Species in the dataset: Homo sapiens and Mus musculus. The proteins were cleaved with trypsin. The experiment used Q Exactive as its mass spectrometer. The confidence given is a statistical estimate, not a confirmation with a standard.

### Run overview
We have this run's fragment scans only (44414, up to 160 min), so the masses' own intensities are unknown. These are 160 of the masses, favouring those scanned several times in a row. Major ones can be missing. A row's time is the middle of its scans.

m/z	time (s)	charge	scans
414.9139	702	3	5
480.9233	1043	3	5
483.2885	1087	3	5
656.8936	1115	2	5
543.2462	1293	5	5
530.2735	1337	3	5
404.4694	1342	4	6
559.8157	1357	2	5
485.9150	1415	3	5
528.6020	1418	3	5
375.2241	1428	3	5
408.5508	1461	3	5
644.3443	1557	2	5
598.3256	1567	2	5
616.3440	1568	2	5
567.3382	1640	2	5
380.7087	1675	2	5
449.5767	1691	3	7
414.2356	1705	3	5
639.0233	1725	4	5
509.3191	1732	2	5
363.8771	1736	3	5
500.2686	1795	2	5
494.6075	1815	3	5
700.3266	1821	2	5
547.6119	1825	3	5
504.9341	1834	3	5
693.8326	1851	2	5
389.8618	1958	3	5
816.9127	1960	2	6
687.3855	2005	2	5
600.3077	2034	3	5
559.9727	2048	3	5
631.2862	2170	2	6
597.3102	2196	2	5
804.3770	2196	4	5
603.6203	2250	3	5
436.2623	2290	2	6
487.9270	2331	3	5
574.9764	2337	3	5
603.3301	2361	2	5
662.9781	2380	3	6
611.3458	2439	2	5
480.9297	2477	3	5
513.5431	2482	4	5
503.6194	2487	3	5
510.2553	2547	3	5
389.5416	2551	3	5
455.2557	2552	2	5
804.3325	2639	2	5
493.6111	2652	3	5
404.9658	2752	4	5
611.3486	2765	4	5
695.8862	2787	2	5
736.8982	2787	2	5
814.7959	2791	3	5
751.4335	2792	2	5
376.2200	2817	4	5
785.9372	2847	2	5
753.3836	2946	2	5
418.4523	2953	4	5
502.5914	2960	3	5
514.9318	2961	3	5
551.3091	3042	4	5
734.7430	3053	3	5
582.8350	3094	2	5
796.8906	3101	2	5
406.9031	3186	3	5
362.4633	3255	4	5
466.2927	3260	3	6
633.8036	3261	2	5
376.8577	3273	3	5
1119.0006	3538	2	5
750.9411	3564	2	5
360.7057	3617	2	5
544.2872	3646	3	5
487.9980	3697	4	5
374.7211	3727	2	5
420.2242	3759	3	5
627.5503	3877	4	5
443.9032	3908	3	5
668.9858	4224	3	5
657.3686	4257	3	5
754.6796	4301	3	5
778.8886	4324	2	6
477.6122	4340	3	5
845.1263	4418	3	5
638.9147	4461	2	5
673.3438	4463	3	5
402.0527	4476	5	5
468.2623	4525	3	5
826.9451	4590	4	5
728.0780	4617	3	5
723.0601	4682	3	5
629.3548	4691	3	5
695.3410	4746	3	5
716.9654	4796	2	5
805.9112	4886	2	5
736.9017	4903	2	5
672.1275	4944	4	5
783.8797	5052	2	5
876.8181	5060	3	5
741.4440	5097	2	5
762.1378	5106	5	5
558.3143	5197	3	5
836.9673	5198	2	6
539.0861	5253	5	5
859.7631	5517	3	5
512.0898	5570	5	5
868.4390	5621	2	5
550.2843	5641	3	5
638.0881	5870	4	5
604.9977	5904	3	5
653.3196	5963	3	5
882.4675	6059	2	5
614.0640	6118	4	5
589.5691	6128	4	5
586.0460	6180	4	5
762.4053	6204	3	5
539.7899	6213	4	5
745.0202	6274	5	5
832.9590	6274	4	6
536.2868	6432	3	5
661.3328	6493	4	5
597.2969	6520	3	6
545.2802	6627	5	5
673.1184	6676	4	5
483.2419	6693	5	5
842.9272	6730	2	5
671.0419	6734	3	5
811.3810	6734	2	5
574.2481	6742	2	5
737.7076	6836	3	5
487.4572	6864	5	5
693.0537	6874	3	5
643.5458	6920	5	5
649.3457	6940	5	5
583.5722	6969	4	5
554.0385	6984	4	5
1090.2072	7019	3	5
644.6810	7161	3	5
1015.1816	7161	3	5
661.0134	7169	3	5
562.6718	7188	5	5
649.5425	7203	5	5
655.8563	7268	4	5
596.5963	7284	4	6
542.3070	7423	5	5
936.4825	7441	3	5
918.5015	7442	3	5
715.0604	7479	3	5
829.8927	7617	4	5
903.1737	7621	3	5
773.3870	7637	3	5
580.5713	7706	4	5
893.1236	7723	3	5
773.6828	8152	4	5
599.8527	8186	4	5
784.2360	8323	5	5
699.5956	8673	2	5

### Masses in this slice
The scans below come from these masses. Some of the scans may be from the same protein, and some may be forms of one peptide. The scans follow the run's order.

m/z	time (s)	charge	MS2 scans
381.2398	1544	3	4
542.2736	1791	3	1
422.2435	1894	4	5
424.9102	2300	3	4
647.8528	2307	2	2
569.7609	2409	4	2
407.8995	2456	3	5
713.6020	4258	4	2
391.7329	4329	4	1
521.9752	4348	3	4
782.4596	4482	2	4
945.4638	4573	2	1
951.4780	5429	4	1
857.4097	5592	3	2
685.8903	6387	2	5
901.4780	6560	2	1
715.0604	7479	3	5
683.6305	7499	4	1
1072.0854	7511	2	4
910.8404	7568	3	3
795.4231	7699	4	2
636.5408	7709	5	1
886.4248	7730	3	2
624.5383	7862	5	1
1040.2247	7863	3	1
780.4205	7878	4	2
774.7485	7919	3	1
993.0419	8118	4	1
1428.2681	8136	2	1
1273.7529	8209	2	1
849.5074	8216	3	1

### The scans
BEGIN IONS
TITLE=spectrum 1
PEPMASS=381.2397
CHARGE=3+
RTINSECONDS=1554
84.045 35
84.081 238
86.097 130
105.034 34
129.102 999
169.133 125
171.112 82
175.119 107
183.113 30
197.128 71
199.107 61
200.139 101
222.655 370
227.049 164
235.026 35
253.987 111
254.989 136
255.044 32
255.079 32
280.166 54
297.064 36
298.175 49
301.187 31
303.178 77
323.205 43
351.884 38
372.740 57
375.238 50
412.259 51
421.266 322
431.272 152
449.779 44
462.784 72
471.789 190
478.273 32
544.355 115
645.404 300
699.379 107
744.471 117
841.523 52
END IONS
Sequence: AKTPVTLKQR
ID confidence: very high
Ion assignments:
* 175.119 = y(1) +R
* 303.178 = y(2) +Q
* 431.272 = y(3) +K
* 544.355 = y(4) +L
* 645.404 = y(5) +T
* 323.205 = y(5) 2+
* 744.471 = y(6) +V
* 372.740 = y(6) 2+
* 841.523 = y(7) +P
* 421.266 = y(7) 2+
* 471.789 = y(8) 2+ +T
* 200.139 = b(2) +AK
* 301.187 = b(3) +T
* 412.259 = y(7)-H2O 2+
* 462.784 = y(8)-H2O 2+
* 183.113 = b(2)-NH3
* 375.238 = prec-H2O 3+
* 169.133 = int(PV-CO)
* 171.112 = int(TP-CO)
* 197.128 = int(PV)
* 199.107 = int(TP)
* 280.166 = int(TPV-H2O)
* 298.175 = int(TPV)
* 84.045 = Imm-Q-NH3
* 84.081 = Imm-K-NH3
* 86.097 = Imm-L/I

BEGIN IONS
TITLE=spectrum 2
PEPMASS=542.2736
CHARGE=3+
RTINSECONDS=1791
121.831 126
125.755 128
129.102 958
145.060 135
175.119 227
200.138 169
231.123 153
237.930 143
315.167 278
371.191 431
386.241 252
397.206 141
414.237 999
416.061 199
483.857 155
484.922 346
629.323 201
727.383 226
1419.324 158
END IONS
Sequence: unknown

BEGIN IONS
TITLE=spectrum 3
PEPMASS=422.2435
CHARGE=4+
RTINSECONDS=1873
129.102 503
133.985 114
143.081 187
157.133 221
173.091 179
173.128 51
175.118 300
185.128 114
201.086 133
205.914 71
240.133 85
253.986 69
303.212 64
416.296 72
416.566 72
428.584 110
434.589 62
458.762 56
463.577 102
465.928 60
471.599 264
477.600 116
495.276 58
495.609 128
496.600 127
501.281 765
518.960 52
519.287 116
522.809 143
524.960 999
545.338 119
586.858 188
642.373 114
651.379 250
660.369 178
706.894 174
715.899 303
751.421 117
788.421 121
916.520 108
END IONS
Sequence: SLQELAKQ[Deamidated]LEEIKR
ID confidence: moderate
Ion assignments:
* 175.118 = y(1) +R
* 303.212 = y(2) +K
* 416.296 = y(3) +I
* 545.338 = y(4) +E
* 458.762 = y(7) 2+ +Q[Deamidated]LE
* 522.809 = y(8) 2+ +K
* 173.128 = a(2)

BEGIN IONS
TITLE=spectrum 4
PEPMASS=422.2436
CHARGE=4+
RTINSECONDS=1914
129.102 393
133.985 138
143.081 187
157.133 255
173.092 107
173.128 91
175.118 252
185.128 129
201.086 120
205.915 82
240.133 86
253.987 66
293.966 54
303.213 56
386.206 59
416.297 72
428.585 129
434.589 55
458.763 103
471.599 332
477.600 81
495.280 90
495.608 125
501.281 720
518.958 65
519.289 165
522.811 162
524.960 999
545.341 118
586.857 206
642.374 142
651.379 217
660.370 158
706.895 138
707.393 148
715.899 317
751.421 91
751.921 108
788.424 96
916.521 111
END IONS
Sequence: SLQELAKQ[Deamidated]LEEIKR
ID confidence: moderate
Ion assignments:
* 175.118 = y(1) +R
* 303.213 = y(2) +K
* 416.297 = y(3) +I
* 545.341 = y(4) +E
* 916.521 = y(7) +Q[Deamidated]LE
* 458.763 = y(7) 2+
* 522.811 = y(8) 2+ +K
* 173.128 = a(2)

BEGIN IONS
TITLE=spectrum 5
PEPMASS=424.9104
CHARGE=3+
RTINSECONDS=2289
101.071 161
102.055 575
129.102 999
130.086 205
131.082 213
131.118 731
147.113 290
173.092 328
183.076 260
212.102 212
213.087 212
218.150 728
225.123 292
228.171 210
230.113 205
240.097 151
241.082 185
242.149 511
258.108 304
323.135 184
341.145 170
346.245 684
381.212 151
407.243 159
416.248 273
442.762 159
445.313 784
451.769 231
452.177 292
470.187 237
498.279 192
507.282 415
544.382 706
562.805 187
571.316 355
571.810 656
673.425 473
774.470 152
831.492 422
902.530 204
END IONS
Sequence: IQEAGTEVVKAK
ID confidence: very high
Ion assignments:
* 147.113 = y(1) +K
* 218.150 = y(2) +A
* 346.245 = y(3) +K
* 445.313 = y(4) +V
* 544.382 = y(5) +V
* 673.425 = y(6) +E
* 774.470 = y(7) +T
* 831.492 = y(8) +G
* 416.248 = y(8) 2+
* 902.530 = y(9) +A
* 451.769 = y(9) 2+
* 242.149 = b(2) +IQ
* 129.102 = y(1)-H2O
* 130.086 = y(1)-NH3
* 407.243 = y(8)-H2O 2+
* 442.762 = y(9)-H2O 2+
* 507.282 = y(10)-H2O 2+
* 571.316 = y(11)-H2O 2+
* 571.810 = y(11)-NH3 2+
* 225.123 = b(2)-NH3
* 212.102 = int(AGT-H2O)
* 228.171 = int(VK)
* 230.113 = int(AGT)
* 240.097 = int(QE-H2O)
* 258.108 = int(QE)
* 101.071 = Imm-Q
* 102.055 = Imm-E

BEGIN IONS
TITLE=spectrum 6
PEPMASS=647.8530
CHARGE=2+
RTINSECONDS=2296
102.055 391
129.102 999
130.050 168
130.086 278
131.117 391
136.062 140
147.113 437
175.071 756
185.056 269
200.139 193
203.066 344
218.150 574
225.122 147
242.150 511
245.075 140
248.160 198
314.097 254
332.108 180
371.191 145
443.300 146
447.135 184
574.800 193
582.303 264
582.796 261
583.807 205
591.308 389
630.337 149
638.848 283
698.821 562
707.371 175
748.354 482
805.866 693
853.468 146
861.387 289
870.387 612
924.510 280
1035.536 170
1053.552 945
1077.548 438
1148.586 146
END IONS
Against scan 5, the neutral mass is about 21.98 Da heavier. The peaks in common include scan 5's b(2), y(1) and y(2). Shifted by that mass: that scan's y(8) to 853.468, y(9) to 924.510.
Sequence: IQEAGTEVVKAK and a sodium ion in place of a proton (+21.982 Da), position not fixed by the fragments
ID confidence: high
Ion assignments:
* 147.113 = y(1) +K
* 218.150 = y(2) +A
* 853.468 = y(8)
* 924.510 = y(9) +A
* 1053.552 = y(10) +E
* 591.308 = y(11) 2+ +Q
* 242.150 = b(2) +IQ
* 371.191 = b(3) +E
* 1077.548 = b(10)
* 1148.586 = b(11) +A
* 574.800 = b(11) 2+
* 129.102 = y(1)-H2O
* 130.086 = y(1)-NH3
* 200.139 = y(2)-H2O
* 1035.536 = y(10)-H2O
* 582.303 = y(11)-H2O 2+
* 582.796 = y(11)-NH3 2+
* 225.122 = b(2)-NH3
* 638.848 = prec-H2O 2+
* 102.055 = Imm-E

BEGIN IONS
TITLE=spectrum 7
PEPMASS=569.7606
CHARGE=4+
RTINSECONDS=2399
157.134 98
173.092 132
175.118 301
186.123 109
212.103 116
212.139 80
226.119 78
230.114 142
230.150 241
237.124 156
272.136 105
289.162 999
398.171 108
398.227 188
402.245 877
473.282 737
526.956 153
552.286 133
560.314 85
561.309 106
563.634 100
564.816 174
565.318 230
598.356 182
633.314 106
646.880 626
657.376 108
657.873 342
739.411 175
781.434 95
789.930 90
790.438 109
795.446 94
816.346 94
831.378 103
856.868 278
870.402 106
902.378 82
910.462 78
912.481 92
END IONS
Sequence: TKPQGDQDTGKEADDGC[Carbamidomethyl]ALGGR
ID confidence: high
Ion assignments:
* 175.118 = y(1) +R
* 289.162 = y(3) +GG
* 402.245 = y(4) +L
* 473.282 = y(5) +A
* 633.314 = y(6) +C[Carbamidomethyl]
* 230.150 = b(2) +TK
* 870.402 = b(8)
* 902.378 = b(17) 2+
* 272.136 = y(3)-NH3
* 212.139 = b(2)-H2O
* 186.123 = int(GK)
* 226.119 = int(PQ)

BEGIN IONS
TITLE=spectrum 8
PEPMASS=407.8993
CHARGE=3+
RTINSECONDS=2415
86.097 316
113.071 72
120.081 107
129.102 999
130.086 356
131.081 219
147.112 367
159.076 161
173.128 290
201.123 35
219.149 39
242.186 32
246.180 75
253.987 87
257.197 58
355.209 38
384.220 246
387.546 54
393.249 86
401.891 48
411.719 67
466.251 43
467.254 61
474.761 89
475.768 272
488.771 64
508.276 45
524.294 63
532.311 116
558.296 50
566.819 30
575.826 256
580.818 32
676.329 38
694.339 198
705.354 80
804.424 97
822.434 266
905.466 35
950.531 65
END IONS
Sequence: ASIKKGEDFVK
ID confidence: very high
Ion assignments:
* 147.112 = y(1) +K
* 246.180 = y(2) +V
* 393.249 = y(3) +F
* 508.276 = y(4) +D
* 694.339 = y(6) +GE
* 822.434 = y(7) +K
* 411.719 = y(7) 2+
* 950.531 = y(8) +K
* 475.768 = y(8) 2+
* 532.311 = y(9) 2+ +I
* 355.209 = y(9) 3+
* 575.826 = y(10) 2+ +S
* 384.220 = y(10) 3+
* 159.076 = b(2) +AS
* 129.102 = y(1)-H2O
* 130.086 = y(1)-NH3
* 676.329 = y(6)-H2O
* 804.424 = y(7)-H2O
* 467.254 = y(8)-NH3 2+
* 566.819 = y(10)-H2O 2+
* 131.081 = a(2)
* 401.891 = prec-H2O 3+
* 173.128 = int(SI-CO)
* 201.123 = int(SI)
* 242.186 = int(IK)
* 257.197 = int(KK)
* 86.097 = Imm-L/I
* 120.081 = Imm-F

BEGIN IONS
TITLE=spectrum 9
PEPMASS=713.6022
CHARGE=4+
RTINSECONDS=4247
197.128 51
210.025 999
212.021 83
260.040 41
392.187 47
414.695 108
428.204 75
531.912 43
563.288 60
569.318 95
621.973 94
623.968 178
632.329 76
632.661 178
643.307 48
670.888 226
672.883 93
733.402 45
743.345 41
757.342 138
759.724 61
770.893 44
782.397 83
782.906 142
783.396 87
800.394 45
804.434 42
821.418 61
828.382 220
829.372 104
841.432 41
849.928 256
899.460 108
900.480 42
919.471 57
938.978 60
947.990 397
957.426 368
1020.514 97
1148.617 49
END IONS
Sequence: LREDENAEPVGTTYQKTDAAVEMKR
ID confidence: very high
Ion assignments:
* 563.288 = y(4)
* 733.402 = y(6) +AV
* 804.434 = y(7) +A
* 919.471 = y(8) +D
* 1020.514 = y(9) +T
* 1148.617 = y(10) +K
* 770.893 = y(13) 2+ +TYQ
* 821.418 = y(14) 2+ +T
* 849.928 = y(15) 2+ +G
* 899.460 = y(16) 2+ +V
* 947.990 = y(17) 2+ +P
* 632.329 = y(17) 3+
* 643.307 = b(5)
* 757.342 = b(6) +N
* 828.382 = b(7) +A
* 414.695 = b(7) 2+
* 957.426 = b(8) +E
* 938.978 = y(17)-H2O 2+
* 800.394 = a(7)
* 197.128 = int(PV)

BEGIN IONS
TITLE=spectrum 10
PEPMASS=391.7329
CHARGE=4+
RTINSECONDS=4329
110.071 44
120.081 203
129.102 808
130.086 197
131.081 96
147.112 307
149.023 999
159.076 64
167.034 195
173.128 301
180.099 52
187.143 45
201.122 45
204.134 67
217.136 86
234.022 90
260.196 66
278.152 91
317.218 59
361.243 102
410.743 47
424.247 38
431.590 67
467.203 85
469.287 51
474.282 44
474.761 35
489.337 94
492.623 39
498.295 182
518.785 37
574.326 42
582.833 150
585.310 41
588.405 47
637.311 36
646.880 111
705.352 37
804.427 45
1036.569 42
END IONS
Relative to scan 8, this peptide measures about 342.23 Da heavier. Shared peaks include scan 8's b(2) and y(1). Moved by the same mass, divided by the ion's charge: that scan's y(2) to 588.405 (y(5) here), y(6) to 1036.569 (y(9) here), y(7) 2+ to 582.833 (y(10) 2+ here), y(8) 2+ to 646.880 (y(11) 2+ here), y(9) 3+ to 469.287 (y(12) 3+ here).
Sequence: ASIKKGEDFVKTLK
ID confidence: very high
Ion assignments:
* 147.112 = y(1) +K
* 260.196 = y(2) +L
* 361.243 = y(3) +T
* 489.337 = y(4) +K
* 588.405 = y(5) +V
* 1036.569 = y(9)
* 518.785 = y(9) 2+
* 582.833 = y(10) 2+ +K
* 646.880 = y(11) 2+ +K
* 431.590 = y(11) 3+
* 469.287 = y(12) 3+ +I
* 498.295 = y(13) 3+ +S
* 159.076 = b(2) +AS
* 129.102 = y(1)-H2O
* 130.086 = y(1)-NH3
* 574.326 = y(10)-NH3 2+
* 131.081 = a(2)
* 120.081 = Imm-F

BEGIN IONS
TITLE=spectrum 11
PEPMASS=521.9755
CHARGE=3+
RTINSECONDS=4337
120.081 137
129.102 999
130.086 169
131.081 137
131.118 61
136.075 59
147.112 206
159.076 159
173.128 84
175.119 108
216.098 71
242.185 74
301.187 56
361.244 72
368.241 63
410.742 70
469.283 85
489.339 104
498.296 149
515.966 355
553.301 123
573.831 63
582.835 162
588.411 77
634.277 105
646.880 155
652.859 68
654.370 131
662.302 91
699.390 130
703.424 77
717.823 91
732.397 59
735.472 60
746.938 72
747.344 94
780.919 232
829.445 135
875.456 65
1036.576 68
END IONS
Same neutral mass as scan 10, at another charge and at about the same time. Recurring here: scan 10's y(3), y(4), y(5), y(9), y(10) 2+, y(11) 2+, y(12) 3+ and y(13) 3+.
Sequence: ASIKKGEDFVKTLK
ID confidence: very high
Ion assignments:
* 147.112 = y(1) +K
* 361.244 = y(3) +TL
* 489.339 = y(4) +K
* 588.411 = y(5) +V
* 735.472 = y(6) +F
* 368.241 = y(6) 2+
* 1036.576 = y(9) +GED
* 582.835 = y(10) 2+ +K
* 646.880 = y(11) 2+ +K
* 703.424 = y(12) 2+ +I
* 469.283 = y(12) 3+
* 746.938 = y(13) 2+ +S
* 498.296 = y(13) 3+
* 159.076 = b(2) +AS
* 829.445 = b(8)
* 652.859 = b(12) 2+
* 129.102 = y(1)-H2O
* 130.086 = y(1)-NH3
* 242.185 = y(2)-H2O
* 573.831 = y(10)-H2O 2+
* 131.081 = a(2)
* 515.966 = prec-H2O 3+
* 120.081 = Imm-F

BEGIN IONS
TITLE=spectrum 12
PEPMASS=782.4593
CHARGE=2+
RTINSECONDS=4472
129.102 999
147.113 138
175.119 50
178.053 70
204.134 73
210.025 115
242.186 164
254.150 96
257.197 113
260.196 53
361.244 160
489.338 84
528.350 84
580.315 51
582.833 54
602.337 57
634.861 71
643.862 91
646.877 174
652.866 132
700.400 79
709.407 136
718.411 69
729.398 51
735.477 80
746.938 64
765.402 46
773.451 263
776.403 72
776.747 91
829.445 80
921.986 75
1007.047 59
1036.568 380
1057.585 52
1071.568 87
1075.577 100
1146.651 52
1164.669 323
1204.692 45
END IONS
The same neutral mass as scan 11, in a different charge state, but 2 min later. Shared peaks include scan 11's y(1), y(3), y(4), y(6), y(9), y(10) 2+, y(11) 2+ and y(13) 2+.
Sequence: ASIKKGEDFVKTLK
ID confidence: very high
Ion assignments:
* 147.113 = y(1) +K
* 260.196 = y(2) +L
* 361.244 = y(3) +T
* 489.338 = y(4) +K
* 735.477 = y(6) +FV
* 1036.568 = y(9) +GED
* 1164.669 = y(10) +K
* 582.833 = y(10) 2+
* 646.877 = y(11) 2+ +K
* 746.938 = y(13) 2+ +SI
* 528.350 = b(5)
* 829.445 = b(8) +GED
* 1075.577 = b(10) +FV
* 602.337 = b(11) 2+ +K
* 652.866 = b(12) 2+ +T
* 709.407 = b(13) 2+ +L
* 129.102 = y(1)-H2O
* 242.186 = y(2)-H2O
* 1146.651 = y(10)-H2O
* 254.150 = b(3)-H2O
* 643.862 = b(12)-H2O 2+
* 700.400 = b(13)-H2O 2+
* 773.451 = prec-H2O 2+
* 257.197 = int(KK)

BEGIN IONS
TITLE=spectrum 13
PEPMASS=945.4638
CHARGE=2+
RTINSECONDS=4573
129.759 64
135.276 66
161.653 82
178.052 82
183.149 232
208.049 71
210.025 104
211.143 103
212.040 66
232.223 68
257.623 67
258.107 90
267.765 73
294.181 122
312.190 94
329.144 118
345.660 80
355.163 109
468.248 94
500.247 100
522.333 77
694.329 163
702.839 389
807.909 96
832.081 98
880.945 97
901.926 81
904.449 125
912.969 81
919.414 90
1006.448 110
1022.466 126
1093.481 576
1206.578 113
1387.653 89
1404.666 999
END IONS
Sequence: SSTPLPTISSSAENTRQN
ID confidence: high
Ion assignments:
* 919.414 = y(8)
* 1006.448 = y(9) +S
* 1093.481 = y(10) +S
* 1206.578 = y(11) +I
* 1404.666 = y(13) +PT
* 702.839 = y(13) 2+
* 807.909 = y(15) 2+ +PL
* 1387.653 = y(13)-NH3
* 694.329 = y(13)-NH3 2+
* 258.107 = b(3)-H2O
* 355.163 = b(4)-H2O
* 468.248 = b(5)-H2O
* 183.149 = int(PL-CO)
* 211.143 = int(PL)
* 294.181 = int(TPL-H2O)
* 312.190 = int(TPL)

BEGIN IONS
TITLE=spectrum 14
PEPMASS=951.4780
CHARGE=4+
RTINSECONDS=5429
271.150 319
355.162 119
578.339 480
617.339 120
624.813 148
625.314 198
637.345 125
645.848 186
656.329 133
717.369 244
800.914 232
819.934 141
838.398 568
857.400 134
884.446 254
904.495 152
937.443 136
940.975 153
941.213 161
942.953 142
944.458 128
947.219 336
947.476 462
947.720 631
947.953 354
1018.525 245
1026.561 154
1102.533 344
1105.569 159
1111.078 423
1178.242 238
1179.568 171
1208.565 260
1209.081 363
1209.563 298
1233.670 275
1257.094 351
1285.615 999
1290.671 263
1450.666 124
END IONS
Sequence: NRPPLPAGTNSKGPPDFSSDEEREPTPVLGSGAAAAGR
ID confidence: high
Ion assignments:
* 717.369 = y(9)
* 1026.561 = y(12) +PVL
* 819.934 = y(17) 2+
* 884.446 = y(18) 2+ +E
* 1102.533 = y(22) 2+
* 1208.565 = y(24) 2+ +PD
* 1257.094 = y(25) 2+ +P
* 838.398 = y(25) 3+
* 1285.615 = y(26) 2+ +G
* 857.400 = y(26) 3+
* 1178.242 = y(36) 3+
* 271.150 = b(2) +NR
* 578.339 = b(5) +PPL
* 904.495 = b(9)
* 1018.525 = b(10) +N
* 1105.569 = b(11) +S
* 1233.670 = b(12) +K
* 617.339 = b(12) 2+
* 1290.671 = b(13) +G
* 645.848 = b(13) 2+
* 637.345 = b(13)-NH3 2+
* 947.219 = prec-NH3 4+
* 947.476 = prec-NH3 4+ M+1
* 947.720 = prec-NH3 4+ M+2

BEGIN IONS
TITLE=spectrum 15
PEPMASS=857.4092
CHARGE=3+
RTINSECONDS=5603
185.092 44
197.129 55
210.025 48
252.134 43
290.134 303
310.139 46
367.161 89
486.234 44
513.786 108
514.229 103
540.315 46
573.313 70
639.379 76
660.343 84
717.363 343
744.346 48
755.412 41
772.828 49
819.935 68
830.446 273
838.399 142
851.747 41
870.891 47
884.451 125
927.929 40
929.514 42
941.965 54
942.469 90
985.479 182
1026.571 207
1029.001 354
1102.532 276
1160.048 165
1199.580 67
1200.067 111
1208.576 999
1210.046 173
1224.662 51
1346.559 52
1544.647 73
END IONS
Against scan 14, this peptide measures about 1232.68 Da lighter. The peaks in common include scan 14's y(9), y(12), y(17) 2+, y(18) 2+, y(22) 2+, y(24) 2+ and y(25) 3+.
Sequence: GPPDFSSDEEREPTPVLGSGAAAAGR
ID confidence: very high
Ion assignments:
* 573.313 = y(7)
* 660.343 = y(8) +S
* 717.363 = y(9) +G
* 830.446 = y(10) +L
* 929.514 = y(11) +V
* 1026.571 = y(12) +P
* 513.786 = y(12) 2+
* 1224.662 = y(14) +PT
* 755.412 = y(16) 2+ +RE
* 819.935 = y(17) 2+ +E
* 884.451 = y(18) 2+ +E
* 941.965 = y(19) 2+ +D
* 985.479 = y(20) 2+ +S
* 1029.001 = y(21) 2+ +S
* 1102.532 = y(22) 2+ +F
* 1160.048 = y(23) 2+ +D
* 1208.576 = y(24) 2+ +P
* 838.399 = y(25) 3+ +P
* 252.134 = b(3) +GPP
* 367.161 = b(4) +D
* 514.229 = b(5) +F
* 1346.559 = b(12)
* 1544.647 = b(14) +PT
* 772.828 = b(14) 2+
* 870.891 = b(16) 2+ +PV
* 1199.580 = y(24)-H2O 2+
* 1200.067 = y(24)-NH3 2+
* 486.234 = a(5)
* 197.129 = int(PV)
* 310.139 = int(PPD)
* 942.469 = y(19) 2+ M+1

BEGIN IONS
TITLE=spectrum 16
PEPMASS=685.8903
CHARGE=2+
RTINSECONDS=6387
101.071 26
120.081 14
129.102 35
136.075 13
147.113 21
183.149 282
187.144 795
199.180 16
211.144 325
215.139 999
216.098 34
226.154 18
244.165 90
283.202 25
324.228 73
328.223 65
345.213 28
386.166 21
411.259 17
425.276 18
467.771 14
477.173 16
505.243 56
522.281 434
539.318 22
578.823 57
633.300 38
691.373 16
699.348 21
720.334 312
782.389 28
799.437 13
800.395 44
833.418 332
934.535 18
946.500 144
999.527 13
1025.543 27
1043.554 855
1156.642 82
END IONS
Sequence: TIIPLISQC[Carbamidomethyl]TPK
ID confidence: very high
Ion assignments:
* 147.113 = y(1) +K
* 244.165 = y(2) +P
* 345.213 = y(3) +T
* 505.243 = y(4) +C[Carbamidomethyl]
* 633.300 = y(5) +Q
* 720.334 = y(6) +S
* 833.418 = y(7) +I
* 946.500 = y(8) +L
* 1043.554 = y(9) +P
* 522.281 = y(9) 2+
* 1156.642 = y(10) +I
* 578.823 = y(10) 2+
* 215.139 = b(2) +TI
* 328.223 = b(3) +I
* 425.276 = b(4) +P
* 129.102 = y(1)-H2O
* 226.154 = y(2)-H2O
* 1025.543 = y(9)-H2O
* 187.144 = a(2)
* 183.149 = int(IP-CO)
* 211.144 = int(IP)
* 216.098 = int(SQ)
* 324.228 = int(IIP)
* 411.259 = int(PLIS)
* 477.173 = int(SQC[Carbamidomethyl]T)
* 539.318 = int(PLISQ)
* 699.348 = int(PLISQC[Carbamidomethyl])
* 101.071 = Imm-Q

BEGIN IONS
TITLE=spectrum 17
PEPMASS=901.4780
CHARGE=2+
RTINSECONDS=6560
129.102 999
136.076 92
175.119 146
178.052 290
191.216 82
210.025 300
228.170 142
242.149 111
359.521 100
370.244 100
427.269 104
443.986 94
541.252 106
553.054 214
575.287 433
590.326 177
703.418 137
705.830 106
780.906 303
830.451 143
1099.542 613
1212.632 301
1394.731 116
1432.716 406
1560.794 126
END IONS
Sequence: AAVKGYLGPEQLPDCLK
ID confidence: high
Ion assignments:
* 575.287 = y(5)
* 1099.542 = y(10)
* 1212.632 = y(11) +L
* 1432.716 = y(13) +GY
* 1560.794 = y(14) +K
* 780.906 = y(14) 2+
* 830.451 = y(15) 2+ +V
* 242.149 = b(3) +AAV
* 370.244 = b(4) +K
* 427.269 = b(5) +G
* 590.326 = b(6) +Y
* 703.418 = b(7) +L
* 129.102 = y(1)-H2O
* 228.170 = int(VK)
* 136.076 = Imm-Y

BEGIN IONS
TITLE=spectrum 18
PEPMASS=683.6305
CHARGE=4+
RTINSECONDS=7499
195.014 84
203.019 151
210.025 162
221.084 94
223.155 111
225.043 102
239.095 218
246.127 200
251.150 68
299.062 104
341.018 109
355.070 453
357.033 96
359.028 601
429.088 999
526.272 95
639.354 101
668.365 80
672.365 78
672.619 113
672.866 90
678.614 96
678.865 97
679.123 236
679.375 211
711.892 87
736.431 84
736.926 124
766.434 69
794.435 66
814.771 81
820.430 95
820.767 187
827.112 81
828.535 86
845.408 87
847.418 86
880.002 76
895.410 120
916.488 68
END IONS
Sequence: ANTFVAELKGLDPARVN[Deamidated]VPVIGGHAGK
ID confidence: low
Runners-up: AN[Deamidated]TFVAELKGLDPARVNVPVIGGHAGK (very low); ANTFVAELKGLDPARVNVPVIGGHAGK isolated at M+1 (very low)
Ion assignments under the best match:
* 526.272 = y(6)
* 639.354 = y(7) +I
* 736.926 = y(15) 2+
* 794.435 = y(16) 2+ +D
* 678.865 = b(13) 2+
* 679.123 = prec-H2O 4+
* 679.375 = prec-NH3 4+

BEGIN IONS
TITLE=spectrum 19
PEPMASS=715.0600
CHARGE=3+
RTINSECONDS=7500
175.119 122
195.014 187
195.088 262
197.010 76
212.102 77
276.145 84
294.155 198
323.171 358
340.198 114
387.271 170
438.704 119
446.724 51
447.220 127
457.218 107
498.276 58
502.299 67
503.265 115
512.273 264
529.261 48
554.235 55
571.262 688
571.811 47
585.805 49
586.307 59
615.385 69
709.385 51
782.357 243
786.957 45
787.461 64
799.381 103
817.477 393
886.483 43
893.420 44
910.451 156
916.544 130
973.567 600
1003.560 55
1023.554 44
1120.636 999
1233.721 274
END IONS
Sequence: HGVYNPNKIFGVTTLDIVR
ID confidence: very high
Ion assignments:
* 175.119 = y(1) +R
* 387.271 = y(3) +IV
* 502.299 = y(4) +D
* 615.385 = y(5) +L
* 817.477 = y(7) +TT
* 916.544 = y(8) +V
* 973.567 = y(9) +G
* 1120.636 = y(10) +F
* 1233.721 = y(11) +I
* 786.957 = y(14) 2+ +PNK
* 1003.560 = y(18) 2+
* 195.088 = b(2) +HG
* 294.155 = b(3) +V
* 457.218 = b(4) +Y
* 571.262 = b(5) +N
* 782.357 = b(7) +PN
* 910.451 = b(8) +K
* 512.273 = b(9) 2+ +I
* 585.805 = b(10) 2+ +F
* 276.145 = b(3)-H2O
* 554.235 = b(5)-NH3
* 893.420 = b(8)-NH3
* 446.724 = b(8)-H2O 2+
* 447.220 = b(8)-NH3 2+
* 503.265 = b(9)-H2O 2+
* 709.385 = prec-NH3 3+
* 212.102 = int(NP)
* 340.198 = int(PNK)
* 586.307 = b(10) 2+ M+1
* 787.461 = y(14) 2+ M+1

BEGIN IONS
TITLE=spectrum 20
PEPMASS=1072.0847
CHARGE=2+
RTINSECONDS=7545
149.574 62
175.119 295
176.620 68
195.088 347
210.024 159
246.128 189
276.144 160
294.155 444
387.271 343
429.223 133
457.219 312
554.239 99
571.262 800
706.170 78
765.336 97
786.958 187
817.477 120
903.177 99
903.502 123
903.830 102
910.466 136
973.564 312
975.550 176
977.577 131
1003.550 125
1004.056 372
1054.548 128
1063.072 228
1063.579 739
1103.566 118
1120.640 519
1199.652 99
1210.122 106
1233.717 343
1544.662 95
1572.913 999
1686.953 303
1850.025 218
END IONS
The same neutral mass as scan 19, in a different charge state. The peaks in common include scan 19's y(1), y(3), y(7), y(9), y(10), y(11), y(14) 2+ and y(18) 2+.
Sequence: HGVYNPNKIFGVTTLDIVR
ID confidence: very high
Ion assignments:
* 175.119 = y(1) +R
* 387.271 = y(3) +IV
* 817.477 = y(7)
* 973.564 = y(9) +GV
* 1120.640 = y(10) +F
* 1233.717 = y(11) +I
* 1572.913 = y(14) +PNK
* 786.958 = y(14) 2+
* 1686.953 = y(15) +N
* 1850.025 = y(16) +Y
* 1003.550 = y(18) 2+ +GV
* 195.088 = b(2) +HG
* 294.155 = b(3) +V
* 457.219 = b(4) +Y
* 571.262 = b(5) +N
* 276.144 = b(3)-H2O
* 554.239 = b(5)-NH3
* 765.336 = b(7)-NH3
* 429.223 = a(4)
* 1063.072 = prec-H2O 2+
* 1063.579 = prec-NH3 2+

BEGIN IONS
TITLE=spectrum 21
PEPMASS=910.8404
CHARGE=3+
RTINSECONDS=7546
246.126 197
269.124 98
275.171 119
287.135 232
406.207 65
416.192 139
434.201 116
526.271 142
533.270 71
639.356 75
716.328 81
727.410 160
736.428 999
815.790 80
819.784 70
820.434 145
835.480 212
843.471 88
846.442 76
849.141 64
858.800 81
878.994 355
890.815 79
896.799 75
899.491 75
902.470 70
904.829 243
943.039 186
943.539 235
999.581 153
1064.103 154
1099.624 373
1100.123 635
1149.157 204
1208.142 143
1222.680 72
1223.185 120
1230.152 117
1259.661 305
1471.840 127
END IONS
Sequence: ANTFVAELKGLDPARVNVPVIGGHAGK
ID confidence: high
Ion assignments:
* 275.171 = y(3) +AGK
* 526.271 = y(6) +GGH
* 639.356 = y(7) +I
* 835.480 = y(9) +PV
* 1471.840 = y(15)
* 736.428 = y(15) 2+
* 878.994 = y(18) 2+ +GLD
* 943.039 = y(19) 2+ +K
* 999.581 = y(20) 2+ +L
* 1064.103 = y(21) 2+ +E
* 1099.624 = y(22) 2+ +A
* 1149.157 = y(23) 2+ +V
* 1222.680 = y(24) 2+ +F
* 849.141 = y(25) 3+ +T
* 287.135 = b(3) +ANT
* 434.201 = b(4) +F
* 533.270 = b(5) +V
* 846.442 = b(8) +AEL
* 1259.661 = b(12)
* 269.124 = b(3)-H2O
* 416.192 = b(4)-H2O
* 716.328 = b(7)-NH3
* 406.207 = a(4)
* 904.829 = prec-H2O 3+
* 943.539 = y(19) 2+ M+1
* 1100.123 = y(22) 2+ M+1
* 1223.185 = y(24) 2+ M+1

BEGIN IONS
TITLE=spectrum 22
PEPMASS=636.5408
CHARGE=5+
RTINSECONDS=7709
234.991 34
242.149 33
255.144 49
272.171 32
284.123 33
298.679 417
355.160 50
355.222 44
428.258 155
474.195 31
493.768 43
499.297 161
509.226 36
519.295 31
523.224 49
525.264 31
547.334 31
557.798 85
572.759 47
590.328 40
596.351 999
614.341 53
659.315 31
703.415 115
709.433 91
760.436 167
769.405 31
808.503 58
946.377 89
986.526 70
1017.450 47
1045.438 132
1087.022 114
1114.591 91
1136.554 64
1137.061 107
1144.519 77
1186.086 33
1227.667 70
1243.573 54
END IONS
Relative to scan 17, the neutral mass is about 1376.73 Da heavier. The peaks in common include that scan's b(3), b(6) and b(7).
Sequence: AAVKGYLGPEQLPDC[Carbamidomethyl]LKGC[Carbamidomethyl]DVVVIPAGVPR
ID confidence: very high
Ion assignments:
* 272.171 = y(2) +PR
* 428.258 = y(4) +GV
* 499.297 = y(5) +A
* 596.351 = y(6) +P
* 298.679 = y(6) 2+
* 709.433 = y(7) +I
* 355.222 = y(7) 2+
* 808.503 = y(8) +V
* 242.149 = b(3) +AAV
* 590.328 = b(6) +KGY
* 703.415 = b(7) +L
* 760.436 = b(8) +G
* 986.526 = b(10) +PE
* 493.768 = b(10) 2+
* 1114.591 = b(11) +Q
* 557.798 = b(11) 2+
* 1227.667 = b(12) +L
* 614.341 = b(12) 2+
* 1087.022 = b(20) 2+
* 1136.554 = b(21) 2+ +V
* 1186.086 = b(22) 2+ +V
* 255.144 = y(2)-NH3
* 284.123 = int(GPE)
* 355.160 = int(PEQ)
* 1137.061 = b(21) 2+ M+1

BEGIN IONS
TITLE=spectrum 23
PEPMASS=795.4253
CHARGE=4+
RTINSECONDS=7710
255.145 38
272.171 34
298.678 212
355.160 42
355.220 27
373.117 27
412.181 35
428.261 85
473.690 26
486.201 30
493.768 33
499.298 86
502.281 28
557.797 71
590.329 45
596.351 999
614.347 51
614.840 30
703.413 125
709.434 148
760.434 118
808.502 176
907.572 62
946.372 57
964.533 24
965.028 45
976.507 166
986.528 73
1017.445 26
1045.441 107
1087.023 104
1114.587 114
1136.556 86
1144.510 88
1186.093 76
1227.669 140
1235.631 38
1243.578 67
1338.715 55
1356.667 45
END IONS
The same neutral mass as scan 22, in a different charge state and at about the same time. Shared peaks include scan 22's y(2), y(4), y(5), y(6), y(6) 2+, y(7), y(7) 2+ and y(8).
Sequence: AAVKGYLGPEQLPDC[Carbamidomethyl]LKGC[Carbamidomethyl]DVVVIPAGVPR
ID confidence: very high
Ion assignments:
* 272.171 = y(2) +PR
* 428.261 = y(4) +GV
* 499.298 = y(5) +A
* 596.351 = y(6) +P
* 298.678 = y(6) 2+
* 709.434 = y(7) +I
* 355.220 = y(7) 2+
* 808.502 = y(8) +V
* 907.572 = y(9) +V
* 1338.715 = y(13)
* 976.507 = y(18) 2+
* 590.329 = b(6)
* 703.413 = b(7) +L
* 760.434 = b(8) +G
* 986.528 = b(10) +PE
* 493.768 = b(10) 2+
* 1114.587 = b(11) +Q
* 557.797 = b(11) 2+
* 1227.669 = b(12) +L
* 1087.023 = b(20) 2+
* 1136.556 = b(21) 2+ +V
* 1186.093 = b(22) 2+ +V
* 1235.631 = b(23) 2+ +V
* 255.145 = y(2)-NH3
* 355.160 = int(PEQ)
* 373.117 = int(PDC[Carbamidomethyl])
* 412.181 = int(GPEQ)
* 486.201 = int(LPDC[Carbamidomethyl])

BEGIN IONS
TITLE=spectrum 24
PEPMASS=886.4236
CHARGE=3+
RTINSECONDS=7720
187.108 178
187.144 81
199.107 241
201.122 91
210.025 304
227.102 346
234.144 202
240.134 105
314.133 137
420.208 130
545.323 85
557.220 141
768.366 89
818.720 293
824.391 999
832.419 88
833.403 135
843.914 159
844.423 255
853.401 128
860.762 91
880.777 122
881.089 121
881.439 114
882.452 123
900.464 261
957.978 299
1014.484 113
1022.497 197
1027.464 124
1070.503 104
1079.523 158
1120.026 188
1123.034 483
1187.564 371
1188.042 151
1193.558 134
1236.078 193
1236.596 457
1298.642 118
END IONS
Sequence: VSPESNEDISTTVVYRMESLGEKS
ID confidence: high
Ion assignments:
* 234.144 = y(2) +KS
* 420.208 = y(4) +GE
* 1298.642 = y(11)
* 843.914 = y(15) 2+
* 900.464 = y(16) 2+ +I
* 957.978 = y(17) 2+ +D
* 1022.497 = y(18) 2+ +E
* 1079.523 = y(19) 2+ +N
* 1123.034 = y(20) 2+ +S
* 1187.564 = y(21) 2+ +E
* 1236.078 = y(22) 2+ +P
* 824.391 = y(22) 3+
* 853.401 = y(23) 3+ +S
* 187.108 = b(2) +VS
* 1070.503 = y(19)-H2O 2+
* 314.133 = int(SPE)
* 557.220 = int(PESNE)
* 844.423 = y(15) 2+ M+1

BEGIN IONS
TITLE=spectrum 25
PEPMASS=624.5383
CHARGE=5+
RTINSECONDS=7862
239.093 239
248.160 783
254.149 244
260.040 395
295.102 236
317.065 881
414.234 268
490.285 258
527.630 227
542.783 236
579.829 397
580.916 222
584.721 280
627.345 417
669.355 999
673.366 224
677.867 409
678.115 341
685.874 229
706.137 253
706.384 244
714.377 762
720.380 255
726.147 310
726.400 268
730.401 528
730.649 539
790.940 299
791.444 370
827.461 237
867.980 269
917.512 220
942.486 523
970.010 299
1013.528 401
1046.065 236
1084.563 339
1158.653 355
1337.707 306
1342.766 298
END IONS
Sequence: NSPLVSRLTLYDIAHTPGVAADLSHIETK
ID confidence: high
Ion assignments:
* 248.160 = y(2) +TK
* 490.285 = y(4) +IE
* 627.345 = y(5) +H
* 714.377 = y(6) +S
* 827.461 = y(7) +L
* 414.234 = y(7) 2+
* 942.486 = y(8) +D
* 1013.528 = y(9) +A
* 1084.563 = y(10) +A
* 542.783 = y(10) 2+
* 1337.707 = y(13) +PGV
* 669.355 = y(13) 2+
* 726.400 = b(21) 3+
* 254.149 = int(PGV)

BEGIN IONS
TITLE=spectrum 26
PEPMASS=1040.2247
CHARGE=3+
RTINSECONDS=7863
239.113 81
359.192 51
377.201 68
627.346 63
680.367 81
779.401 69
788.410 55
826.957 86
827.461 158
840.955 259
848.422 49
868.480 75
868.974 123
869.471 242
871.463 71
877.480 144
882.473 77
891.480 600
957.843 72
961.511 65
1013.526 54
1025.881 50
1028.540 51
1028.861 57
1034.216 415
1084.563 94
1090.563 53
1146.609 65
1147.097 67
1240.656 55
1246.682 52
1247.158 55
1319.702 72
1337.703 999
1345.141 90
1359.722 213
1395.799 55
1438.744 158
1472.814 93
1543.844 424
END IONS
The same neutral mass as scan 25, in a different charge state and at about the same time. The peaks in common include scan 25's y(5), y(7), y(9), y(10) and y(13).
Sequence: NSPLVSRLTLYDIAHTPGVAADLSHIETK
ID confidence: high
Ion assignments:
* 377.201 = y(3) +ETK
* 627.346 = y(5) +HI
* 827.461 = y(7) +LS
* 1013.526 = y(9) +AD
* 1084.563 = y(10) +A
* 1240.656 = y(12) +GV
* 1337.703 = y(13) +P
* 1438.744 = y(14) +T
* 788.410 = y(15) 2+ +H
* 1359.722 = b(12)
* 680.367 = b(12) 2+
* 1472.814 = b(13) +I
* 1543.844 = b(14) +A
* 840.955 = b(15) 2+ +H
* 891.480 = b(16) 2+ +T
* 1146.609 = b(22) 2+
* 359.192 = y(3)-H2O
* 1319.702 = y(13)-H2O
* 779.401 = y(15)-H2O 2+
* 871.463 = y(17)-H2O 2+
* 882.473 = b(16)-H2O 2+
* 1034.216 = prec-H2O 3+
* 239.113 = int(HT)

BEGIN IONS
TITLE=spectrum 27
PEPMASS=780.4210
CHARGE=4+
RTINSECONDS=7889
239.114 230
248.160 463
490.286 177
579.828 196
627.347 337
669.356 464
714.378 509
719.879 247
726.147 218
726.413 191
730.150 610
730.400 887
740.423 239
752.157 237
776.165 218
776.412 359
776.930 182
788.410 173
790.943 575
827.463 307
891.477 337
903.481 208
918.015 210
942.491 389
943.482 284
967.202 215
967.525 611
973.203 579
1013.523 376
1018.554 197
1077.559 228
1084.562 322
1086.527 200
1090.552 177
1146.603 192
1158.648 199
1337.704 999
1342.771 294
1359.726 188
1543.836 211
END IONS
Same neutral mass as scan 25, in a different charge state and at about the same time. Shared peaks include that scan's y(5), y(6), y(7), y(8), y(9), y(10), y(13) and y(13) 2+.
Sequence: NSPLVSRLTLYDIAHTPGVAADLSHIETK
ID confidence: high
Ion assignments:
* 248.160 = y(2) +TK
* 490.286 = y(4) +IE
* 627.347 = y(5) +H
* 714.378 = y(6) +S
* 827.463 = y(7) +L
* 942.491 = y(8) +D
* 1013.523 = y(9) +A
* 1084.562 = y(10) +A
* 1337.704 = y(13) +PGV
* 669.356 = y(13) 2+
* 719.879 = y(14) 2+ +T
* 788.410 = y(15) 2+ +H
* 973.203 = y(27) 3+
* 730.150 = y(27) 4+
* 1359.726 = b(12)
* 1543.836 = b(14) +IA
* 891.477 = b(16) 2+ +HT
* 1146.603 = b(22) 2+
* 776.165 = prec-NH3 4+
* 239.114 = int(HT)
* 730.400 = y(27) 4+ M+1
* 776.412 = prec-NH3 4+ M+1

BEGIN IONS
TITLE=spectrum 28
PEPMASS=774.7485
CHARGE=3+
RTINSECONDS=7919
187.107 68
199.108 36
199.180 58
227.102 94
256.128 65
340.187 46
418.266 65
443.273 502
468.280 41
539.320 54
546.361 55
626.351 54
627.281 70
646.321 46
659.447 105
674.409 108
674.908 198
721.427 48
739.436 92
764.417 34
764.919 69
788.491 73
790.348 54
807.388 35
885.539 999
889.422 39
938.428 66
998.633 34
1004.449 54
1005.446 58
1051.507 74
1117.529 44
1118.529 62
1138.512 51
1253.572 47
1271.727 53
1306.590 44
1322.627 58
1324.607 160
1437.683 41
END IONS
Sequence: VSSFEEKMISDAIPELKASIK
ID confidence: very high
Ion assignments:
* 418.266 = y(4)
* 546.361 = y(5) +K
* 659.447 = y(6) +L
* 788.491 = y(7) +E
* 885.539 = y(8) +P
* 443.273 = y(8) 2+
* 998.633 = y(9) +I
* 1271.727 = y(12) +SDA
* 187.107 = b(2) +VS
* 807.388 = b(7)
* 938.428 = b(8) +M
* 1051.507 = b(9) +I
* 1253.572 = b(11) +SD
* 1324.607 = b(12) +A
* 1437.683 = b(13) +I
* 256.128 = b(3)-H2O
* 1306.590 = b(12)-H2O
* 199.108 = int(PE-CO)
* 227.102 = int(PE)
* 340.187 = int(IPE)
* 468.280 = int(PELK)
* 539.320 = int(PELKA)
* 626.351 = int(PELKAS)

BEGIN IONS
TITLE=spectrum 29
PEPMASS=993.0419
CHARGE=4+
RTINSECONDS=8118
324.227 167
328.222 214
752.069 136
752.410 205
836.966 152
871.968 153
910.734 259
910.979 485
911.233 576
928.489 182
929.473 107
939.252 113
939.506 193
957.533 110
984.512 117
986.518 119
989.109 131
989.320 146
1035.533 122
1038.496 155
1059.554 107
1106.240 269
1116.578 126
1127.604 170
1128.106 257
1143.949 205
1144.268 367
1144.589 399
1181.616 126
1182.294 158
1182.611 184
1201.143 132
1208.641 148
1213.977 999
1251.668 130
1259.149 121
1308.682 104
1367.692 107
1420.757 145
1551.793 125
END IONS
Sequence: TIIPLISQC[Carbamidomethyl]TPKVDFPQDQLATLTGRIQEAGTEVVK isolated at M+2
ID confidence: very low
Runners-up: TIIPLISQC[Carbamidomethyl]TPKVDFPQDQLTALTGRIQEAGTEVVK isolated at M+2 (very low); TIIPLISQC[Carbamidomethyl]TPKVDFPQ[Deamidated]DQLTALTGRIQEAGTEVVK isolated at M+1 (very low)
Ion assignments under the best match:
* 836.966 = y(16) 2+
* 957.533 = y(18) 2+ +QL
* 752.069 = y(21) 3+ +PQD
* 1201.143 = y(22) 2+ +F
* 1420.757 = y(26) 2+
* 1106.240 = y(30) 3+
* 1143.949 = y(31) 3+ +I
* 1181.616 = y(32) 3+ +L
* 1213.977 = y(33) 3+ +P
* 910.734 = y(33) 4+
* 1251.668 = y(34) 3+ +I
* 328.222 = b(3) +TII
* 1127.604 = b(10)
* 324.227 = int(IIP)
* 752.410 = y(21) 3+ M+1
* 910.979 = y(33) 4+ M+1
* 911.233 = y(33) 4+ M+2

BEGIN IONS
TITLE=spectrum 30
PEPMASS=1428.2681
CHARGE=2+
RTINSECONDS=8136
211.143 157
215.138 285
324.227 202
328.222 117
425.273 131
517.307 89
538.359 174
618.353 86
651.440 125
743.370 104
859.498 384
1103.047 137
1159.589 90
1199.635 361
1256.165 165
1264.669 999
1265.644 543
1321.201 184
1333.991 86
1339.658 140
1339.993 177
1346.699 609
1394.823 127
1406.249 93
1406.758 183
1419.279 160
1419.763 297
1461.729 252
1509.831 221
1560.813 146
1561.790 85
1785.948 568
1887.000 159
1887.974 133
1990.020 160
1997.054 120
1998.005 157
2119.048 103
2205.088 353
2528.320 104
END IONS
Relative to scan 16, the neutral mass is about 1484.76 Da heavier. The peaks in common include that scan's b(2), b(3) and b(4). Moved by the same mass, divided by the ion's charge: scan 16's y(4) to 1990.020 (y(18) here), y(6) to 2205.088 (y(20) here), y(9) to 2528.320 (y(23) here), y(9) 2+ to 1264.669 (y(23) 2+ here), y(10) 2+ to 1321.201 (y(24) 2+ here).
Sequence: TIIPLISQCTPKVDFPQDQLTALTGR
ID confidence: very high
Ion assignments:
* 517.307 = y(5)
* 618.353 = y(6) +T
* 859.498 = y(8) +QL
* 1199.635 = y(11) +PQD
* 1346.699 = y(12) +F
* 1461.729 = y(13) +D
* 1560.813 = y(14) +V
* 1785.948 = y(16) +PK
* 1887.000 = y(17) +T
* 1990.020 = y(18) +C
* 2205.088 = y(20) +SQ
* 1103.047 = y(20) 2+
* 1159.589 = y(21) 2+ +I
* 2528.320 = y(23) +PL
* 1264.669 = y(23) 2+
* 1321.201 = y(24) 2+ +I
* 215.138 = b(2) +TI
* 328.222 = b(3) +I
* 425.273 = b(4) +P
* 538.359 = b(5) +L
* 651.440 = b(6) +I
* 1509.831 = b(14)
* 1997.054 = b(18)
* 1419.279 = prec-H2O 2+
* 1419.763 = prec-NH3 2+
* 211.143 = int(IP)
* 324.227 = int(IIP)

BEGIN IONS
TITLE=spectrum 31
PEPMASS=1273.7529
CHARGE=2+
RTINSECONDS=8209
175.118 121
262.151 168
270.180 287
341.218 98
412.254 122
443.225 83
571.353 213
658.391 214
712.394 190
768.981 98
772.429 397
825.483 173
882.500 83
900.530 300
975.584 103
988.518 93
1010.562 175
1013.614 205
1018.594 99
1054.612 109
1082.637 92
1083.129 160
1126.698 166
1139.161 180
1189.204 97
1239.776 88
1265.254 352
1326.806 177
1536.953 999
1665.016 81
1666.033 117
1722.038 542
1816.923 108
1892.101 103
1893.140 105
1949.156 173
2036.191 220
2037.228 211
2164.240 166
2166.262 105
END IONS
Sequence: VAVLGASGGIGQPLSLLLKNSPLVSR
ID confidence: very high
Ion assignments:
* 175.118 = y(1) +R
* 262.151 = y(2) +S
* 571.353 = y(5) +PLV
* 658.391 = y(6) +S
* 772.429 = y(7) +N
* 900.530 = y(8) +K
* 1013.614 = y(9) +L
* 1126.698 = y(10) +L
* 1239.776 = y(11) +L
* 1326.806 = y(12) +S
* 1536.953 = y(14) +PL
* 768.981 = y(14) 2+
* 1665.016 = y(15) +Q
* 1722.038 = y(16) +G
* 1892.101 = y(18) +GI
* 1949.156 = y(19) +G
* 2036.191 = y(20) +S
* 1018.594 = y(20) 2+
* 2164.240 = y(22) +GA
* 1082.637 = y(22) 2+
* 1139.161 = y(23) 2+ +L
* 270.180 = b(3) +VAV
* 712.394 = b(9)
* 825.483 = b(10) +I
* 882.500 = b(11) +G
* 1010.562 = b(12) +Q
* 1265.254 = prec-NH3 2+
* 341.218 = int(AVLG)
* 1666.033 = y(15) M+1

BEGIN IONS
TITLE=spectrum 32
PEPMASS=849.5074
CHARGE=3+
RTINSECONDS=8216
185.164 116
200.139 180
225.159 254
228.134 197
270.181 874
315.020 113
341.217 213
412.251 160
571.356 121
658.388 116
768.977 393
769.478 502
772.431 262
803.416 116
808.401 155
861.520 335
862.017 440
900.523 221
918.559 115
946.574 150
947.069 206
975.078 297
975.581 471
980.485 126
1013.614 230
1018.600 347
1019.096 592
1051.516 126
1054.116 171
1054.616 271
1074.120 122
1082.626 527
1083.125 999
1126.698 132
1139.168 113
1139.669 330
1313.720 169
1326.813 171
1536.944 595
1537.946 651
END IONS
The same neutral mass as scan 31, at another charge and at about the same time. Recurring here: that scan's y(9), y(10), y(12), y(14), y(14) 2+, y(20) 2+, y(22) 2+ and y(23) 2+.
Sequence: VAVLGASGGIGQPLSLLLKNSPLVSR
ID confidence: very high
Ion assignments:
* 571.356 = y(5)
* 658.388 = y(6) +S
* 772.431 = y(7) +N
* 900.523 = y(8) +K
* 1013.614 = y(9) +L
* 1126.698 = y(10) +L
* 1326.813 = y(12) +SL
* 1536.944 = y(14) +PL
* 768.977 = y(14) 2+
* 861.520 = y(16) 2+ +GQ
* 946.574 = y(18) 2+ +GI
* 975.078 = y(19) 2+ +G
* 1018.600 = y(20) 2+ +S
* 1054.116 = y(21) 2+ +A
* 1082.626 = y(22) 2+ +G
* 1139.168 = y(23) 2+ +L
* 270.181 = b(3) +VAV
* 1074.120 = y(22)-NH3 2+
* 228.134 = int(GGI)
* 341.217 = int(AVLG)
* 769.478 = y(14) 2+ M+1
* 862.017 = y(16) 2+ M+1
* 947.069 = y(18) 2+ M+1
* 975.581 = y(19) 2+ M+1
* 1019.096 = y(20) 2+ M+1
* 1054.616 = y(21) 2+ M+1
* 1083.125 = y(22) 2+ M+1
* 1537.946 = y(14) M+1

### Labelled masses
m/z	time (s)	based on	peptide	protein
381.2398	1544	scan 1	AKTPVTLKQR	TMPO
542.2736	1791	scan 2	unknown	-
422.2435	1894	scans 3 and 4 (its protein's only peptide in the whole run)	SLQELAKQ[Deamidated]LEEIKR (uncertain)	LAMA3, if the peptide is right (rests on one peptide)
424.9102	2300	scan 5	IQEAGTEVVKAK	MDH2
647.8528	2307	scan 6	IQEAGTEVVKAK and a sodium ion in place of a proton (+21.982 Da), position not fixed by the fragments	MDH2
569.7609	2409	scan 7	TKPQGDQDTGKEADDGC[Carbamidomethyl]ALGGR	PTCD1
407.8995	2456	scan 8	ASIKKGEDFVK	MDH2
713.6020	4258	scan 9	LREDENAEPVGTTYQKTDAAVEMKR	DBN1
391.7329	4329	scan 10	ASIKKGEDFVKTLK	MDH2
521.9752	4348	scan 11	ASIKKGEDFVKTLK	MDH2
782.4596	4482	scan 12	ASIKKGEDFVKTLK	MDH2
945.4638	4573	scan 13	SSTPLPTISSSAENTRQN	TMPO
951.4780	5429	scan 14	NRPPLPAGTNSKGPPDFSSDEEREPTPVLGSGAAAAGR	TMPO
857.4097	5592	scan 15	GPPDFSSDEEREPTPVLGSGAAAAGR	TMPO
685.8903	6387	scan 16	TIIPLISQC[Carbamidomethyl]TPK	MDH2
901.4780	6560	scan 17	AAVKGYLGPEQLPDCLK	MDH2
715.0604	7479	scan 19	HGVYNPNKIFGVTTLDIVR	MDH2
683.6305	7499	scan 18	ANTFVAELKGLDPARVN[Deamidated]VPVIGGHAGK (only a guess)	MDH2, if the peptide is right
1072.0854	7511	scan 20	HGVYNPNKIFGVTTLDIVR	MDH2
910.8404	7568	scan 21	ANTFVAELKGLDPARVNVPVIGGHAGK	MDH2
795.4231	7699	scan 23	AAVKGYLGPEQLPDC[Carbamidomethyl]LKGC[Carbamidomethyl]DVVVIPAGVPR	MDH2
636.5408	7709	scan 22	AAVKGYLGPEQLPDC[Carbamidomethyl]LKGC[Carbamidomethyl]DVVVIPAGVPR	MDH2
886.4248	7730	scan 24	VSPESNEDISTTVVYRMESLGEKS	GLS
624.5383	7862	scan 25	NSPLVSRLTLYDIAHTPGVAADLSHIETK	MDH2
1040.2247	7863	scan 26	NSPLVSRLTLYDIAHTPGVAADLSHIETK	MDH2
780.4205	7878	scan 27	NSPLVSRLTLYDIAHTPGVAADLSHIETK	MDH2
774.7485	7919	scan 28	VSSFEEKMISDAIPELKASIK	MDH2
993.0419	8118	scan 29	TIIPLISQC[Carbamidomethyl]TPKVDFPQDQLATLTGRIQEAGTEVVK isolated at M+2 (only a guess)	-
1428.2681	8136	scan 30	TIIPLISQCTPKVDFPQDQLTALTGR	MDH2
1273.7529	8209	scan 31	VAVLGASGGIGQPLSLLLKNSPLVSR	MDH2
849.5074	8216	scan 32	VAVLGASGGIGQPLSLLLKNSPLVSR	MDH2

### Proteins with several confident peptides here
- Scans 1, 13, 14 and 15: 4 peptides of Lamina-associated polypeptide 2, isoforms beta/gamma (TMPO, P42167). These scans cover residues 49-86, 158-175 and 206-215 of its 454 residues.
- Scans 5, 6, 8, 10, 11, 12, 16, 17, 19, 20, 21, 22, 23, 25, 26, 27, 28, 30, 31 and 32: 12 peptides of Malate dehydrogenase, mitochondrial (MDH2, P40926). These scans cover residues 27-104, 158-241 and 308-338 of its 338 residues. Scan 18 may belong here too.